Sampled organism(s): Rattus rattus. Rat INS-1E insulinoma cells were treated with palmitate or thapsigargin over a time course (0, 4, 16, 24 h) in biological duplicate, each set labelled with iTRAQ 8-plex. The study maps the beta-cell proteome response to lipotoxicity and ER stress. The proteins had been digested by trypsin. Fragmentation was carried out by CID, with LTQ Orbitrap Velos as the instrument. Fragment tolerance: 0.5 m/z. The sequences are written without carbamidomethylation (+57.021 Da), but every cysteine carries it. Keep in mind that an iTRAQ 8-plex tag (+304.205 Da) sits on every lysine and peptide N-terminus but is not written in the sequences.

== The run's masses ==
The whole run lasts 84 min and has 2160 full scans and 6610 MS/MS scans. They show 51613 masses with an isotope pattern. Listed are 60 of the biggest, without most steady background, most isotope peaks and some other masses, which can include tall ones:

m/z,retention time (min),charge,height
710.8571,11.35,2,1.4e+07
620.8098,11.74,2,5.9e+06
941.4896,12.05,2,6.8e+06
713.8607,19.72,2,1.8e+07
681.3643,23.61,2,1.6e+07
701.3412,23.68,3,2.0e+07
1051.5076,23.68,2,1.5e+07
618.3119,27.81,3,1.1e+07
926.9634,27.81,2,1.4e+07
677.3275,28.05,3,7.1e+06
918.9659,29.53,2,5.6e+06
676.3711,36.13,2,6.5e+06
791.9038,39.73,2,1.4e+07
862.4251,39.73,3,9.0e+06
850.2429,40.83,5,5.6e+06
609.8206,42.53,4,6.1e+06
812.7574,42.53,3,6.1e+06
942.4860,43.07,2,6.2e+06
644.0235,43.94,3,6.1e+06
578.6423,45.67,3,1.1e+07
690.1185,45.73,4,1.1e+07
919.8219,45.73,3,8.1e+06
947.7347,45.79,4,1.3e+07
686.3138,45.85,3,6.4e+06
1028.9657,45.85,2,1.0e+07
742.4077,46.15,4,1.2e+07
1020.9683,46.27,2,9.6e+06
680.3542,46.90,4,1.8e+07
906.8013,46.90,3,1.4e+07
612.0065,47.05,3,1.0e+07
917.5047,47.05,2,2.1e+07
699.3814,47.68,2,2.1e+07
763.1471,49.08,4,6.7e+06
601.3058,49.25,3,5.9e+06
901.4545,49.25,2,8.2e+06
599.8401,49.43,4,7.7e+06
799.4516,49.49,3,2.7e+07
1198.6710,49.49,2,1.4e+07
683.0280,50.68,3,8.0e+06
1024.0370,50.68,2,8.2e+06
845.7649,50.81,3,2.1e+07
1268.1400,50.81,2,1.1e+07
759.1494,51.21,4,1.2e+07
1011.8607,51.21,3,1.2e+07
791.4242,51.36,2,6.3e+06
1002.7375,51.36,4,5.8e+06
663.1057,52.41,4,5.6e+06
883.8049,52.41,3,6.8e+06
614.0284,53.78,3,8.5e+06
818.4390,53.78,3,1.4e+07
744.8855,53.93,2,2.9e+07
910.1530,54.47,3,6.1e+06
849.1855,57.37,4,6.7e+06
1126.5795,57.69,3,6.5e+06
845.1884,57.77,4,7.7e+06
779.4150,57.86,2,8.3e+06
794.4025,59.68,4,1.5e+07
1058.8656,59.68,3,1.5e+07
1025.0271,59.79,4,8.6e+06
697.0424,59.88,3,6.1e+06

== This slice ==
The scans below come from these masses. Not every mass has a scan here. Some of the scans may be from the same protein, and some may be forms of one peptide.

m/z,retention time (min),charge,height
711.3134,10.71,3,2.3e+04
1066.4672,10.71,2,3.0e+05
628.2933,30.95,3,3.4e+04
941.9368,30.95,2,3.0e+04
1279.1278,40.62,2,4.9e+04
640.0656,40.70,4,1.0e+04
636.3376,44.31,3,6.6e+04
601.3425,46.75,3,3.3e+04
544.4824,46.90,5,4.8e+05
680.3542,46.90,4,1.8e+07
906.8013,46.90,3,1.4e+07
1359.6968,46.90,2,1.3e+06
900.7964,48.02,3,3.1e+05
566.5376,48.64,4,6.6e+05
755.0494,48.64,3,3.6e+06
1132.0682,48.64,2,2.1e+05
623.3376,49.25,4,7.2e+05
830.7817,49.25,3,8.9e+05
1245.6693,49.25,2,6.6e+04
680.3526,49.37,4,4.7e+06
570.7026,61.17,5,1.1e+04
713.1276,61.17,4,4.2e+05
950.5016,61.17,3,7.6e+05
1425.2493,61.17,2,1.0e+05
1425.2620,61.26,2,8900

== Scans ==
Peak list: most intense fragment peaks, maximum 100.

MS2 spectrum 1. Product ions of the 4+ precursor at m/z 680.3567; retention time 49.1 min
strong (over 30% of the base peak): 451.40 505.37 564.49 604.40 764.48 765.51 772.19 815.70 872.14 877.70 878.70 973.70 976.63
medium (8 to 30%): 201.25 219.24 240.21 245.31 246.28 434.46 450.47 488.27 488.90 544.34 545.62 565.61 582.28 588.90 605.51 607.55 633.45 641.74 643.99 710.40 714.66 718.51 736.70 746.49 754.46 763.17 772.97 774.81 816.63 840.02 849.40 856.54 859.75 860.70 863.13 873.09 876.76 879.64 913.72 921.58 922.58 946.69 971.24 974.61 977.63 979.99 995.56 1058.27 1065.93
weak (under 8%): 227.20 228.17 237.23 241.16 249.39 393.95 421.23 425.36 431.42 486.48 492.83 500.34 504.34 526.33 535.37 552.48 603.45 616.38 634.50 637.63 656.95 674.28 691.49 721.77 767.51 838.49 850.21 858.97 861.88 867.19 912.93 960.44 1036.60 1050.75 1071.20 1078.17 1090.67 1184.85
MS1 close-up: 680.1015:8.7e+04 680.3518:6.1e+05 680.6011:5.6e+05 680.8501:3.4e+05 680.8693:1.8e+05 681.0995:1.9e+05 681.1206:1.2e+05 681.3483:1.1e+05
Peak identities: y4 2+ = 425.36, y6 2+ = 526.33, y8 2+ = 656.95, y9 2+ = 714.66, y10 2+ = 772.19, y11 2+ = 815.70, y11 3+ = 544.34, y12 2+ = 872.14, y13 2+ = 921.58, y15 2+ = 1058.27, b1 = 434.46, b2 = 505.37, b3 = 604.40, b4 = 764.48, b6 = 976.63, b11 2+ = 754.46, y12-H2O 2+ = 863.13, b4-H2O = 746.49, b13 2+ or b5 = 877.70, b3 isotope = 605.51, b4 isotope = 765.51, b6 isotope = 977.63
ID: EAVCIVLSDDTCSDEKIR (prob. 0.90)

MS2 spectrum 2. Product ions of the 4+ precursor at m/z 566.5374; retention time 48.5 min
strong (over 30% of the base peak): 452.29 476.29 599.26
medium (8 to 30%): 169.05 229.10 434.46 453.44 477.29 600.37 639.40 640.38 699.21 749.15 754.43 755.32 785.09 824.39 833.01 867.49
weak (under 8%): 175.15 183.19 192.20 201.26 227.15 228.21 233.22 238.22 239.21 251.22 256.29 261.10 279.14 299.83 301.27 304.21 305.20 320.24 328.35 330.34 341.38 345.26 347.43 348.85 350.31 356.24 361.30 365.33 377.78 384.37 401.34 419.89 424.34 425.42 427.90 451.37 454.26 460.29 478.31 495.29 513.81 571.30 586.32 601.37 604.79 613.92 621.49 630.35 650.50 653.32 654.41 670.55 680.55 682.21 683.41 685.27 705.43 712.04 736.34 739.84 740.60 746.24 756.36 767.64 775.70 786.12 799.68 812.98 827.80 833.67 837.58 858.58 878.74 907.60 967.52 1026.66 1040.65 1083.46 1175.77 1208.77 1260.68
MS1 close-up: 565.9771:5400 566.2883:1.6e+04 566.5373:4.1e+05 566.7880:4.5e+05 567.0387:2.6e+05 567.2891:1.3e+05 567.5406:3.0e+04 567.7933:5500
Peak identities: y1 = 175.15, y2 = 304.21, y3 = 361.30, y4 = 476.29, y5 = 639.40, y5 2+ = 320.24, y6 = 754.43, y6 2+ = 377.78, y7 = 867.49, y7 2+ = 434.46, y13 2+ = 749.15, y15 2+ = 833.01, b1 = 452.29, b4 = 767.64, b8 2+ = 599.26, b10 2+ = 699.21, b12 2+ = 812.98, b6-H2O = 907.60, a1 = 424.34, b1 isotope = 453.44, y4 isotope = 477.29, y5 isotope = 640.38
ID: FFPASADRTVIDYN[+0.9840]GER (prob. 0.95)

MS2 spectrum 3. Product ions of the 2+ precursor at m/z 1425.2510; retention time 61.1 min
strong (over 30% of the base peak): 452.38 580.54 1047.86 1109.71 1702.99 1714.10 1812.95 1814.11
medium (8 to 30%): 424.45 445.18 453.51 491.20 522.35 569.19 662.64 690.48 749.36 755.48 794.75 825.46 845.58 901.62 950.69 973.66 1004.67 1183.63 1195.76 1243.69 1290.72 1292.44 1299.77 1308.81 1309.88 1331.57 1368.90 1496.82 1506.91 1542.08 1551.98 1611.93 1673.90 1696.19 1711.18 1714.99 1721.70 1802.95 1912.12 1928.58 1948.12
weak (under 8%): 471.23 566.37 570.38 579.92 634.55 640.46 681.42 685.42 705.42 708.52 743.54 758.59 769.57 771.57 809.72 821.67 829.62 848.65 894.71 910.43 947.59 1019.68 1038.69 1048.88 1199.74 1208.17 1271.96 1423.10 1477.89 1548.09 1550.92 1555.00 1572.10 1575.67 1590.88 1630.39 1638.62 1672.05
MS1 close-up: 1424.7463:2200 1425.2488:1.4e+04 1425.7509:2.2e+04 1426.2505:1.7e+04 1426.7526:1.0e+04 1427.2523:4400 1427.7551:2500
Peak identities: y2 = 580.54, y3 = 708.52, y4 = 821.67, y5 = 950.69, y6 = 1047.86, y8 = 1308.81, y10 = 1550.92, y11 = 1714.10, y12 = 1812.95, y17 2+ = 1199.74, b1 = 452.38, b3 = 662.64, b4 = 809.72, b8 = 1299.77, b10 = 1542.08, b12 = 1802.95, y3-H2O = 690.48, y8-H2O = 1290.72, y11-H2O 2+ = 848.65, b6-H2O = 1019.68, a1 = 424.45, a3 = 634.55, a5 = 894.71, a8 = 1271.96, b1 isotope = 453.51, y6 isotope = 1048.88, y8 isotope = 1309.88, y11 isotope = 1714.99, y12 isotope = 1814.11
ID: FPLM[+15.9949]LDVYELCTPELQEK (prob. 0.99)

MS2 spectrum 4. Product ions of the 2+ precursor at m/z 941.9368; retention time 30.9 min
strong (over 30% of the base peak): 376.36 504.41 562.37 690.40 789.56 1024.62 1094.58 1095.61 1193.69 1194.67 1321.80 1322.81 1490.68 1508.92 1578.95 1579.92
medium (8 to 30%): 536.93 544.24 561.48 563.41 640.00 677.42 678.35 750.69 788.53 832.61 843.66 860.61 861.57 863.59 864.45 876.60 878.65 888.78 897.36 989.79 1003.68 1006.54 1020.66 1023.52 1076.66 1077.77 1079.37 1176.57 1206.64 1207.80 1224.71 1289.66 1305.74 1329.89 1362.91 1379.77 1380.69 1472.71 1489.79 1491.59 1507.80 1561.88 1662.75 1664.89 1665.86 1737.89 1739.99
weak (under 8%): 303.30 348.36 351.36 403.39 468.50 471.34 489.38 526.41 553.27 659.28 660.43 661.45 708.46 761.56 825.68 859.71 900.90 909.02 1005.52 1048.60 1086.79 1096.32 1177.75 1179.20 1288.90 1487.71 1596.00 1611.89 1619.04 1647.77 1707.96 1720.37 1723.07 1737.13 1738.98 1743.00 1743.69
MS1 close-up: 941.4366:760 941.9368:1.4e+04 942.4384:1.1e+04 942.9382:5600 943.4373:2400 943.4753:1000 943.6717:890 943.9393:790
Peak identities: y4 = 562.37, y5 = 677.42, y7 = 863.59, y8 = 1023.52, y9 = 1094.58, y10 = 1193.69, y12 = 1379.77, y13 = 1507.80, b1 = 376.36, b2 = 504.41, b3 = 561.48, b5 = 789.56, b6 = 860.61, b7 = 1020.66, b8 = 1077.77, b9 = 1206.64, b10 = 1321.80, y5-NH3 = 660.43, y6-H2O = 788.53, y8-H2O = 1005.52, y8-NH3 = 1006.54, y10-NH3 = 1176.57, y13-H2O = 1489.79, y13-NH3 = 1490.68, b6-NH3 = 843.66, b7-NH3 = 1003.68, a1 = 348.36, a5 = 761.56, a6 = 832.61, b4 or y12 2+ = 690.40, y4 isotope = 563.41, y5 isotope = 678.35, y9 isotope = 1095.61, y10-NH3 isotope = 1177.75, y10 isotope = 1194.67, b9 isotope = 1207.80, b10 isotope = 1322.81, y12 isotope = 1380.69, y13-NH3 isotope = 1491.59
ID: AQGEVACGEDCLNR (prob. 0.99)

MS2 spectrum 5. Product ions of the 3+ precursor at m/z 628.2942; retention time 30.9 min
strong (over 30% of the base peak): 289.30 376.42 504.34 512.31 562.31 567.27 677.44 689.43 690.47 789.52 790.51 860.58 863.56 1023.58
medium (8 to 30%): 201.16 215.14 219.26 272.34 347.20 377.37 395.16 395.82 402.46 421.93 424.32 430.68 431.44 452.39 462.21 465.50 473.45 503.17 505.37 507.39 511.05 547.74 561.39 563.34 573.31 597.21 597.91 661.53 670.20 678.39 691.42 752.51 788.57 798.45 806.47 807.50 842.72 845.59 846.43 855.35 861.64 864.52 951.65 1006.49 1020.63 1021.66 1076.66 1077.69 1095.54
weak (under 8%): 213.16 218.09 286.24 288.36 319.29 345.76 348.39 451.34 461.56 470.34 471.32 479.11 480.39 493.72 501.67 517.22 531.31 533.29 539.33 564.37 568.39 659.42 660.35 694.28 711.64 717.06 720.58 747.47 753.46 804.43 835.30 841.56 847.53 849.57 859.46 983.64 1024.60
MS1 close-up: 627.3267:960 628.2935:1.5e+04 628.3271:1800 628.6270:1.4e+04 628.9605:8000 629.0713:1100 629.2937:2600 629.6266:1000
Same neutral mass as scan 4, at another charge and at about the same time. The peaks in common include that scan's b3, b5, b6, b7, y4, y5, y7 and y8.
Peak identities: y2 = 289.30, y3 = 402.46, y4 = 562.31, y5 = 677.44, y6 = 806.47, y7 = 863.56, y8 = 1023.58, y8 2+ = 512.31, y9 2+ = 547.74, b1 = 376.42, b2 = 504.34, b3 = 561.39, b5 = 789.52, b6 = 860.58, b7 = 1020.63, b7 2+ = 511.05, b10 2+ = 661.53, b13 2+ = 855.35, y5-H2O = 659.42, b4 or y12 2+ = 690.47, b2 isotope = 505.37, y4 isotope = 563.34, y5 isotope = 678.39, b5 isotope = 790.51, y6 isotope = 807.50, b6 isotope = 861.64, y7 isotope = 864.52, b7 isotope = 1021.66, y8 isotope = 1024.60
ID: AQGEVACGEDCLNR (prob. 0.99)

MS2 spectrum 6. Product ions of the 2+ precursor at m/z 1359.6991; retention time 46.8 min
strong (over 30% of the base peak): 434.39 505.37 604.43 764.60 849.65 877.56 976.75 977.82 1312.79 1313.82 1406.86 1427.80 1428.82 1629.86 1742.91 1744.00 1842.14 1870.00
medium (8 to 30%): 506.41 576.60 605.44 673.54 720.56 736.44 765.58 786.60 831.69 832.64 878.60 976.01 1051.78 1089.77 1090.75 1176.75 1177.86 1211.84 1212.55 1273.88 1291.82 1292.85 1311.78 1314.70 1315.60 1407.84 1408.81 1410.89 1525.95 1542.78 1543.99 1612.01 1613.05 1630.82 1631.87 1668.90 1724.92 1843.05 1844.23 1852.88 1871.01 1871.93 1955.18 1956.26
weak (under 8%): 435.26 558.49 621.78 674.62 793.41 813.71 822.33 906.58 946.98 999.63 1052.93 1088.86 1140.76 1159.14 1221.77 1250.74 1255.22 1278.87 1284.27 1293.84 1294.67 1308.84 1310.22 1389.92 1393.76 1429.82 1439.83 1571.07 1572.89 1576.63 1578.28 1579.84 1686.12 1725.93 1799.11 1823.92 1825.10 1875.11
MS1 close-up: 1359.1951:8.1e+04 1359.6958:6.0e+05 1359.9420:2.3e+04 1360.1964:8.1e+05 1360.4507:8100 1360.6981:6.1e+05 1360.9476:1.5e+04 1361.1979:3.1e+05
The same neutral mass as scan 1, in a different charge state, but 2 min earlier. Shared peaks include that scan's b1, b2, b3, b4 and b6.
Peak identities: y3 = 720.56, y4 = 849.65, y6 = 1051.78, y7 = 1211.84, y8 = 1312.79, y9 = 1427.80, y10 = 1542.78, y11 = 1629.86, y12 = 1742.91, y13 = 1842.14, y14 = 1955.18, b1 = 434.39, b2 = 505.37, b3 = 604.43, b4 = 764.60, b5 = 877.56, b6 = 976.75, b7 = 1089.77, b8 = 1176.75, b9 = 1291.82, b10 = 1406.86, b14 = 1870.00, y4-H2O = 831.69, y4-NH3 = 832.64, y9-NH3 = 1410.89, y12-H2O = 1724.92, y13-NH3 = 1825.10, b9-H2O = 1273.88, a3 = 576.60, a4 = 736.44, b1 isotope = 435.26, b2 isotope = 506.41, b3 isotope = 605.44, b4 isotope = 765.58, b5 isotope = 878.60, b6 isotope = 977.82, y6 isotope = 1052.93, b7 isotope = 1090.75, b8 isotope = 1177.86, b9 isotope = 1292.85, y8 isotope = 1313.82, b10 isotope = 1407.84, y9 isotope = 1428.82, y11 isotope = 1630.82, y12 isotope = 1744.00, y13 isotope = 1843.05, b14 isotope = 1871.01, y14 isotope = 1956.26
ID: EAVCIVLSDDTCSDEKIR (prob. 0.99)

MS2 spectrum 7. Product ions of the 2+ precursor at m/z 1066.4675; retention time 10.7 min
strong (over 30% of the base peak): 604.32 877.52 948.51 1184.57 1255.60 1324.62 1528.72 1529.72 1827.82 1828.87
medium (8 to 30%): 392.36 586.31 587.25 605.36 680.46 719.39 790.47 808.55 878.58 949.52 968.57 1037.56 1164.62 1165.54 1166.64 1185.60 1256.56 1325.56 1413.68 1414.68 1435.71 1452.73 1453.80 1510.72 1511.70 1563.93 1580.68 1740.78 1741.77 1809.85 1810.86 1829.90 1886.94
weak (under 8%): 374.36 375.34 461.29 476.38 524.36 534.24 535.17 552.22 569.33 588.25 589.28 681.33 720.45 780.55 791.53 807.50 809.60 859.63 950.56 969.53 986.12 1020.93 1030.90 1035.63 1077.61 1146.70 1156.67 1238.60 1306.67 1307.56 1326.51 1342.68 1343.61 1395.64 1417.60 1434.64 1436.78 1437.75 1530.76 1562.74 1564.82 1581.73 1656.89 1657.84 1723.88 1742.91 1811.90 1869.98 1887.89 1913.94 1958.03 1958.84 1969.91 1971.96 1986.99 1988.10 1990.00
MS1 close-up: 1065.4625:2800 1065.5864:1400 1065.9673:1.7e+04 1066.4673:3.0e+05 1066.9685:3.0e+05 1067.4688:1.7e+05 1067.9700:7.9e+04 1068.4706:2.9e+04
Peak identities: y4 = 476.38, y5 = 604.32, y6 = 719.39, y8 = 877.52, y9 = 948.51, y10 = 1077.61, y11 = 1164.62, y12 = 1324.62, y13 = 1452.73, y14 = 1580.68, y15 = 1740.78, b1 = 392.36, b2 = 552.22, b3 = 680.46, b4 = 808.55, b5 = 968.57, b7 = 1184.57, b8 = 1255.60, b9 = 1342.68, b10 = 1413.68, b11 = 1528.72, b12 = 1656.89, b14 = 1886.94, b15 = 1958.03, y5-H2O = 586.31, y11-H2O = 1146.70, y12-H2O = 1306.67, y12-NH3 = 1307.56, y13-H2O = 1434.64, y13-NH3 = 1435.71, y14-H2O = 1562.74, b6-H2O = 1037.56, b8-NH3 = 1238.60, b10-H2O = 1395.64, b11-H2O = 1510.72, b11-NH3 = 1511.70, b14-NH3 = 1869.98, a2 = 524.36, a4 = 780.55, a7 = 1156.67, y7 or b4-H2O = 790.47, y5 isotope = 605.36, b3 isotope = 681.33, y6 isotope = 720.45, b4 isotope = 809.60, y8 isotope = 878.58, y9 isotope = 949.52, b5 isotope = 969.53, y11 isotope = 1165.54, b7 isotope = 1185.60, b8 isotope = 1256.56, y12 isotope = 1325.56, b9 isotope = 1343.61, b10 isotope = 1414.68, y13-NH3 isotope = 1436.78, y13 isotope = 1453.80, b11 isotope = 1529.72, y14 isotope = 1581.73, b12 isotope = 1657.84, y15 isotope = 1741.77, b14 isotope = 1887.89, b15 isotope = 1958.84
ID: SCQQCSEASADQTEAR (prob. 0.99)

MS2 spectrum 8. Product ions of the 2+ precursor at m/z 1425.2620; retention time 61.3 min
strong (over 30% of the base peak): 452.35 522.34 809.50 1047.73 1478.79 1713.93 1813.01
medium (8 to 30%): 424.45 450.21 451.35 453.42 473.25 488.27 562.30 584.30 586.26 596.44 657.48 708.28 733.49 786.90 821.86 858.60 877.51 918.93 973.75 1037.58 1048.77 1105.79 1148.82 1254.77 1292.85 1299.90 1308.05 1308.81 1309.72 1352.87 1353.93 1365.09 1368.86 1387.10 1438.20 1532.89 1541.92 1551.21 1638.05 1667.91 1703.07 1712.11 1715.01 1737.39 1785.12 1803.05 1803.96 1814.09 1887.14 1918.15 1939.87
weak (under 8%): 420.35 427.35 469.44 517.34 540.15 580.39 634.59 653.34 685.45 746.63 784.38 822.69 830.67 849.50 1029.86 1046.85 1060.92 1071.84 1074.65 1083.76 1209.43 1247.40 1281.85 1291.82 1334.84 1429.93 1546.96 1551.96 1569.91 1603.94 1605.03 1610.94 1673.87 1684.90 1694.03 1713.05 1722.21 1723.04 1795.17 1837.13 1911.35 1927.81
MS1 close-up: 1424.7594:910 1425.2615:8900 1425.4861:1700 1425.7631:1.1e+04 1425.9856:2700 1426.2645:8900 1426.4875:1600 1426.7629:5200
The same precursor as scan 3 and at about the same time. Recurring here: scan 3's b8, b10, b12, y2, y6, y8, y11 and y12.
Peak identities: y1 = 451.35, y2 = 580.39, y6 = 1047.73, y7 = 1148.82, y8 = 1308.81, y11 = 1713.93, y12 = 1813.01, b1 = 452.35, b4 = 809.50, b6 = 1037.58, b8 = 1299.90, b10 = 1541.92, b12 = 1803.05, y8-NH3 = 1291.82, y10-H2O = 1532.89, b8-H2O = 1281.85, b11-NH3 = 1684.90, a1 = 424.45, a3 = 634.59, a11 = 1673.87, b1 isotope = 453.42, y6 isotope = 1048.77, y11 isotope = 1715.01, b12 isotope = 1803.96, y12 isotope = 1814.09
ID: FPLM[+15.9949]LDVYELCTPELQEK (prob. 0.90)

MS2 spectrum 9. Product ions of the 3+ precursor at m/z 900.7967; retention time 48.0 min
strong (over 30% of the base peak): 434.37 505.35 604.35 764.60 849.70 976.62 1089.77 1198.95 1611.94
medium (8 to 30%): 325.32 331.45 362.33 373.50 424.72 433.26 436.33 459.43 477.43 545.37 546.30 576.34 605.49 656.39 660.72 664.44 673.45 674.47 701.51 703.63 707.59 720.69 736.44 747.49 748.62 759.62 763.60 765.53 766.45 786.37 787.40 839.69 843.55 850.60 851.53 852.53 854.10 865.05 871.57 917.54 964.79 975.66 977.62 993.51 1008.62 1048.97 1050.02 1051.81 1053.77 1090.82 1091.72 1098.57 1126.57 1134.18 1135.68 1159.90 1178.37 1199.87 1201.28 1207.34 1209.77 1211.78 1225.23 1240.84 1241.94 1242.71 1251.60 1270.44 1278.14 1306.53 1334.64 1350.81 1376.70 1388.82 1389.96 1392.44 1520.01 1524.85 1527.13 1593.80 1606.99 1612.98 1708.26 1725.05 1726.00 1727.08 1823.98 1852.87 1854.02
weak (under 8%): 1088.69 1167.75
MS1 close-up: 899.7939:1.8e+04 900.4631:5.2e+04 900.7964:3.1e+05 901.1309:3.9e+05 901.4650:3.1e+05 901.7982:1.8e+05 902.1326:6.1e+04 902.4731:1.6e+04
Peak identities: y3 = 720.69, y4 = 849.70, y5 = 964.79, y6 = 1051.81, y7 = 1211.78, y10 = 1524.85, y11 = 1611.94, y12 = 1725.05, y13 = 1823.98, y16 2+ = 1098.57, y17 2+ = 1134.18, b1 = 434.37, b2 = 505.35, b3 = 604.35, b4 = 764.60, b6 = 976.62, b7 = 1089.77, b10 = 1388.82, b16 2+ = 1207.34, y3-NH3 = 703.63, a2 = 477.43, b3 isotope = 605.49, b4 isotope = 765.53, y4 isotope = 850.60, b6 isotope = 977.62, b7 isotope = 1090.82, b10 isotope = 1389.96, y11 isotope = 1612.98
ID: EAVCIVLSDD[-18.0106]TCSDEKIR (prob. 0.35); alternatively EAVCIVLSDDT[-18.0106]CSDEKIR (prob. 0.30); alternatively EAVCIVLSD[-18.0106]DTCSDEKIR (prob. 0.20); alternatively EAVCIVLS[-18.0106]DDTCSDEKIR (prob. 0.05)

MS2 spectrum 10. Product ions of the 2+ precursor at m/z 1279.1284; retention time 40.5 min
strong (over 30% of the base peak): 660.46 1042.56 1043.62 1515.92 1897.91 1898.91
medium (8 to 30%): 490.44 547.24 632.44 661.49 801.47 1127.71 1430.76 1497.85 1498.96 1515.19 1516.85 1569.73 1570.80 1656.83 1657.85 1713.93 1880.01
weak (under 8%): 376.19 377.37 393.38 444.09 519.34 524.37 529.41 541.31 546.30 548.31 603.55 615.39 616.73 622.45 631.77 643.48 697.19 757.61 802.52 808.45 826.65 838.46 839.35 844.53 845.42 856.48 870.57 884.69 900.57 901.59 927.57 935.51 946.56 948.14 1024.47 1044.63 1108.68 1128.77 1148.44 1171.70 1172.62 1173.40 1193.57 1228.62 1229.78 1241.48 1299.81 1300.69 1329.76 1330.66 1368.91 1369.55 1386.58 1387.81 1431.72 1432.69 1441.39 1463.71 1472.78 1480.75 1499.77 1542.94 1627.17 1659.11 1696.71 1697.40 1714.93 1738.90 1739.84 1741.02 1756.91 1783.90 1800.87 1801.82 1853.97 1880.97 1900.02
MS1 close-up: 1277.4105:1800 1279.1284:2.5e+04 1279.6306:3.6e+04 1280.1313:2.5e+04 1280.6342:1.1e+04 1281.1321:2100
Peak identities: y5 = 541.31, y7 = 801.47, y10 = 1042.56, y11 = 1171.70, y13 = 1329.76, y14 = 1430.76, y16 = 1656.83, y17 = 1713.93, y18 = 1800.87, y19 = 1897.91, b1 = 376.19, b2 = 490.44, b3 = 547.24, b4 = 660.46, b5 = 757.61, b6 = 844.53, b9 = 1127.71, b10 = 1228.62, b11 = 1299.81, b13 = 1515.92, b16 = 1756.91, b17 = 1853.97, y5-NH3 = 524.37, y8-H2O = 870.57, y9-H2O = 927.57, y10-H2O = 1024.47, y18-NH3 = 1783.90, y19-H2O = 1880.01, b3-H2O = 529.41, b4-NH3 = 643.48, b6-H2O = 826.65, b7-NH3 = 884.69, b13-H2O = 1497.85, b16-H2O = 1738.90, a3 = 519.34, a4 = 632.44, b1 isotope = 377.37, b3 isotope = 548.31, b4 isotope = 661.49, y7 isotope = 802.52, b6 isotope = 845.42, y10 isotope = 1043.62, b9 isotope = 1128.77, y11 isotope = 1172.62, b10 isotope = 1229.78, y14 isotope = 1431.72, b13-H2O isotope = 1498.96, b13 isotope = 1516.85, y16 isotope = 1657.85, y17 isotope = 1714.93, y18 isotope = 1801.82, y19 isotope = 1898.91
ID: ANGLPSGPETASEPGSPYPDGPR (prob. 0.99)

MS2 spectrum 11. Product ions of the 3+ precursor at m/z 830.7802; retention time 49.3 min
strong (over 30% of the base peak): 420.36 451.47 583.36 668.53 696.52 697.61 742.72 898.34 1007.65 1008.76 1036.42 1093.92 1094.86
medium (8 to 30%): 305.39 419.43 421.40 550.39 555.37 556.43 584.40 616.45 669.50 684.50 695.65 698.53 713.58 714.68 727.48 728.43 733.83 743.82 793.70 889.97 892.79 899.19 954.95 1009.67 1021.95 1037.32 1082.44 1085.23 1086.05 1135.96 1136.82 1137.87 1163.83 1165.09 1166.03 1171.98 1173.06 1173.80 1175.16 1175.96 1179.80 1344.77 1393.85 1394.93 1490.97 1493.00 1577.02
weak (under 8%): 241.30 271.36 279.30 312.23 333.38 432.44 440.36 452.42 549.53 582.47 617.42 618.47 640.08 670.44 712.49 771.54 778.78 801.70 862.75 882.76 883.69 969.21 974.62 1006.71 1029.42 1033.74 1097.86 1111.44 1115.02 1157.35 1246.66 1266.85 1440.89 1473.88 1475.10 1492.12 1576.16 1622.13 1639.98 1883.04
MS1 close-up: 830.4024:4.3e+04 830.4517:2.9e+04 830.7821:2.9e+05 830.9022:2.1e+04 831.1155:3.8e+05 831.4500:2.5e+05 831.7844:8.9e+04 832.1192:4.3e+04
Peak identities: y1 = 451.47, y2 = 550.39, y3 = 713.58, y6 = 1097.86, y6 2+ = 549.53, y9 2+ = 742.72, y12 2+ = 898.34, y13 2+ = 954.95, y14 2+ = 1036.42, b1 = 420.36, b2 = 583.36, b3 = 696.52, b4 = 793.70, b6 = 1007.65, b9 = 1393.85, y3-H2O = 695.65, b8-H2O = 1246.66, a2 = 555.37, a3 = 668.53, b1 isotope = 421.40, y1 isotope = 452.42, b2 isotope = 584.40, y3 isotope = 714.68, b6 isotope = 1008.76, b9 isotope = 1394.93
ID: DYIPVDQEELRDYVK (prob. 0.99)

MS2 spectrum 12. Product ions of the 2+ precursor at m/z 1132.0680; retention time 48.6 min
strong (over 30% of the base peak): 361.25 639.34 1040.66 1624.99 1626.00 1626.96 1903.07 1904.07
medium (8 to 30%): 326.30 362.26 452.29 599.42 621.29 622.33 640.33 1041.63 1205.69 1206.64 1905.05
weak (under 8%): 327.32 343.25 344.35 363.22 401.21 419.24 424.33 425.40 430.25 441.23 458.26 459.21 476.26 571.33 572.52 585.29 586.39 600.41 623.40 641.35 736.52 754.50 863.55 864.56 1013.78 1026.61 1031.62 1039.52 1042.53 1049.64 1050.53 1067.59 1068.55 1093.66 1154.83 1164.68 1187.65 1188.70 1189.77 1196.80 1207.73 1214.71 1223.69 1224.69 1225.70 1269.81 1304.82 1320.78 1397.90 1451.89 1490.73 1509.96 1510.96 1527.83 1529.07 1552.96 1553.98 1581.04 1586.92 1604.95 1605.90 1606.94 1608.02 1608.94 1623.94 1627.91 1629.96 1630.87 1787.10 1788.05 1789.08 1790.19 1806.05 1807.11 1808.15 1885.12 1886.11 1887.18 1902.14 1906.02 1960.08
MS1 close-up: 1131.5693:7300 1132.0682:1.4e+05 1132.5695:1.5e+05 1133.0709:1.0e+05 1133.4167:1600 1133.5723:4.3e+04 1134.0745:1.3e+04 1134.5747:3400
The same neutral mass as scan 2, in a different charge state and at about the same time. The peaks in common include scan 2's b1, y3, y4, y5 and y6.
Peak identities: y3 = 361.25, y4 = 476.26, y5 = 639.34, y6 = 754.50, y9 = 1067.59, y10 = 1223.69, b1 = 452.29, b2 = 599.42, b7 = 1040.66, b8 = 1196.80, b11 = 1509.96, b12 = 1624.99, b13 = 1788.05, b14 = 1903.07, b15 = 1960.08, y4-H2O = 458.26, y4-NH3 = 459.21, y5-H2O = 621.29, y9-H2O = 1049.64, y10-H2O = 1205.69, y11-H2O = 1320.78, b12-H2O = 1606.94, b14-H2O = 1885.12, b14-NH3 = 1886.11, a1 = 424.33, a2 = 571.33, y3 isotope = 362.26, b2 isotope = 600.41, y5 isotope = 640.33, b7 isotope = 1041.63, y9 isotope = 1068.55, y10 isotope = 1224.69, b11 isotope = 1510.96, b12 isotope = 1626.00, b13 isotope = 1789.08, b14-NH3 isotope = 1887.18, b14 isotope = 1904.07
ID: FFPASADRTVIDYN[+0.9840]GER (prob. 0.99)

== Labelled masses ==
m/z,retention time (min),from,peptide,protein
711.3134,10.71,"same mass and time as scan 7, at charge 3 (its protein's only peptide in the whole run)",SCQQCSEASADQTEAR,Crybg3 (rests on one peptide)
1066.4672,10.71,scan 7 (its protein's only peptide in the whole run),SCQQCSEASADQTEAR,Crybg3 (rests on one peptide)
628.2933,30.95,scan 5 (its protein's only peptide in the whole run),AQGEVACGEDCLNR,Setd2 (rests on one peptide)
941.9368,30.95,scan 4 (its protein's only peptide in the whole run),AQGEVACGEDCLNR,Setd2 (rests on one peptide)
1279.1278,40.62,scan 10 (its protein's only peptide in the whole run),ANGLPSGPETASEPGSPYPDGPR,Plekha6 (rests on one peptide)
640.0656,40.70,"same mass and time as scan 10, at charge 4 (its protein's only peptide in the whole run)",ANGLPSGPETASEPGSPYPDGPR,Plekha6 (rests on one peptide)
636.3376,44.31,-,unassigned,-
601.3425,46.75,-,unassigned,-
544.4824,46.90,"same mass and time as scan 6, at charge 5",EAVCIVLSDDTCSDEKIR,Vcp
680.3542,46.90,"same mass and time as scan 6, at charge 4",EAVCIVLSDDTCSDEKIR,Vcp
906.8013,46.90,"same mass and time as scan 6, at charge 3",EAVCIVLSDDTCSDEKIR,Vcp
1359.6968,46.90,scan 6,EAVCIVLSDDTCSDEKIR,Vcp
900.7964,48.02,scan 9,EAVCIVLSDD[-18.0106]TCSDEKIR (site uncertain),Vcp
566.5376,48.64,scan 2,FFPASADRTVIDYN[+0.9840]GER,P4hb
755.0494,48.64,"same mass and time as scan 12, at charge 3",FFPASADRTVIDYN[+0.9840]GER,P4hb
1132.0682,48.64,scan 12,FFPASADRTVIDYN[+0.9840]GER,P4hb
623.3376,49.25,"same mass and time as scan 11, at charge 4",DYIPVDQEELRDYVK,Dync1h1
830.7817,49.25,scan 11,DYIPVDQEELRDYVK,Dync1h1
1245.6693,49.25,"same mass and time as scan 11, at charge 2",DYIPVDQEELRDYVK,Dync1h1
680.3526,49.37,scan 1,EAVCIVLSDDTCSDEKIR,Vcp
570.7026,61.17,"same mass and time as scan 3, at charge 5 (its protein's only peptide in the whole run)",FPLM[+15.9949]LDVYELCTPELQEK,Usp14 (rests on one peptide)
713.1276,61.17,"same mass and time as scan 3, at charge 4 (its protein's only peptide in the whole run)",FPLM[+15.9949]LDVYELCTPELQEK,Usp14 (rests on one peptide)
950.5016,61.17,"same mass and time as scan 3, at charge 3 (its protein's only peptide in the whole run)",FPLM[+15.9949]LDVYELCTPELQEK,Usp14 (rests on one peptide)
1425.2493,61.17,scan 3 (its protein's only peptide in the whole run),FPLM[+15.9949]LDVYELCTPELQEK,Usp14 (rests on one peptide)
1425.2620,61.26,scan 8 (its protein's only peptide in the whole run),FPLM[+15.9949]LDVYELCTPELQEK,Usp14 (rests on one peptide)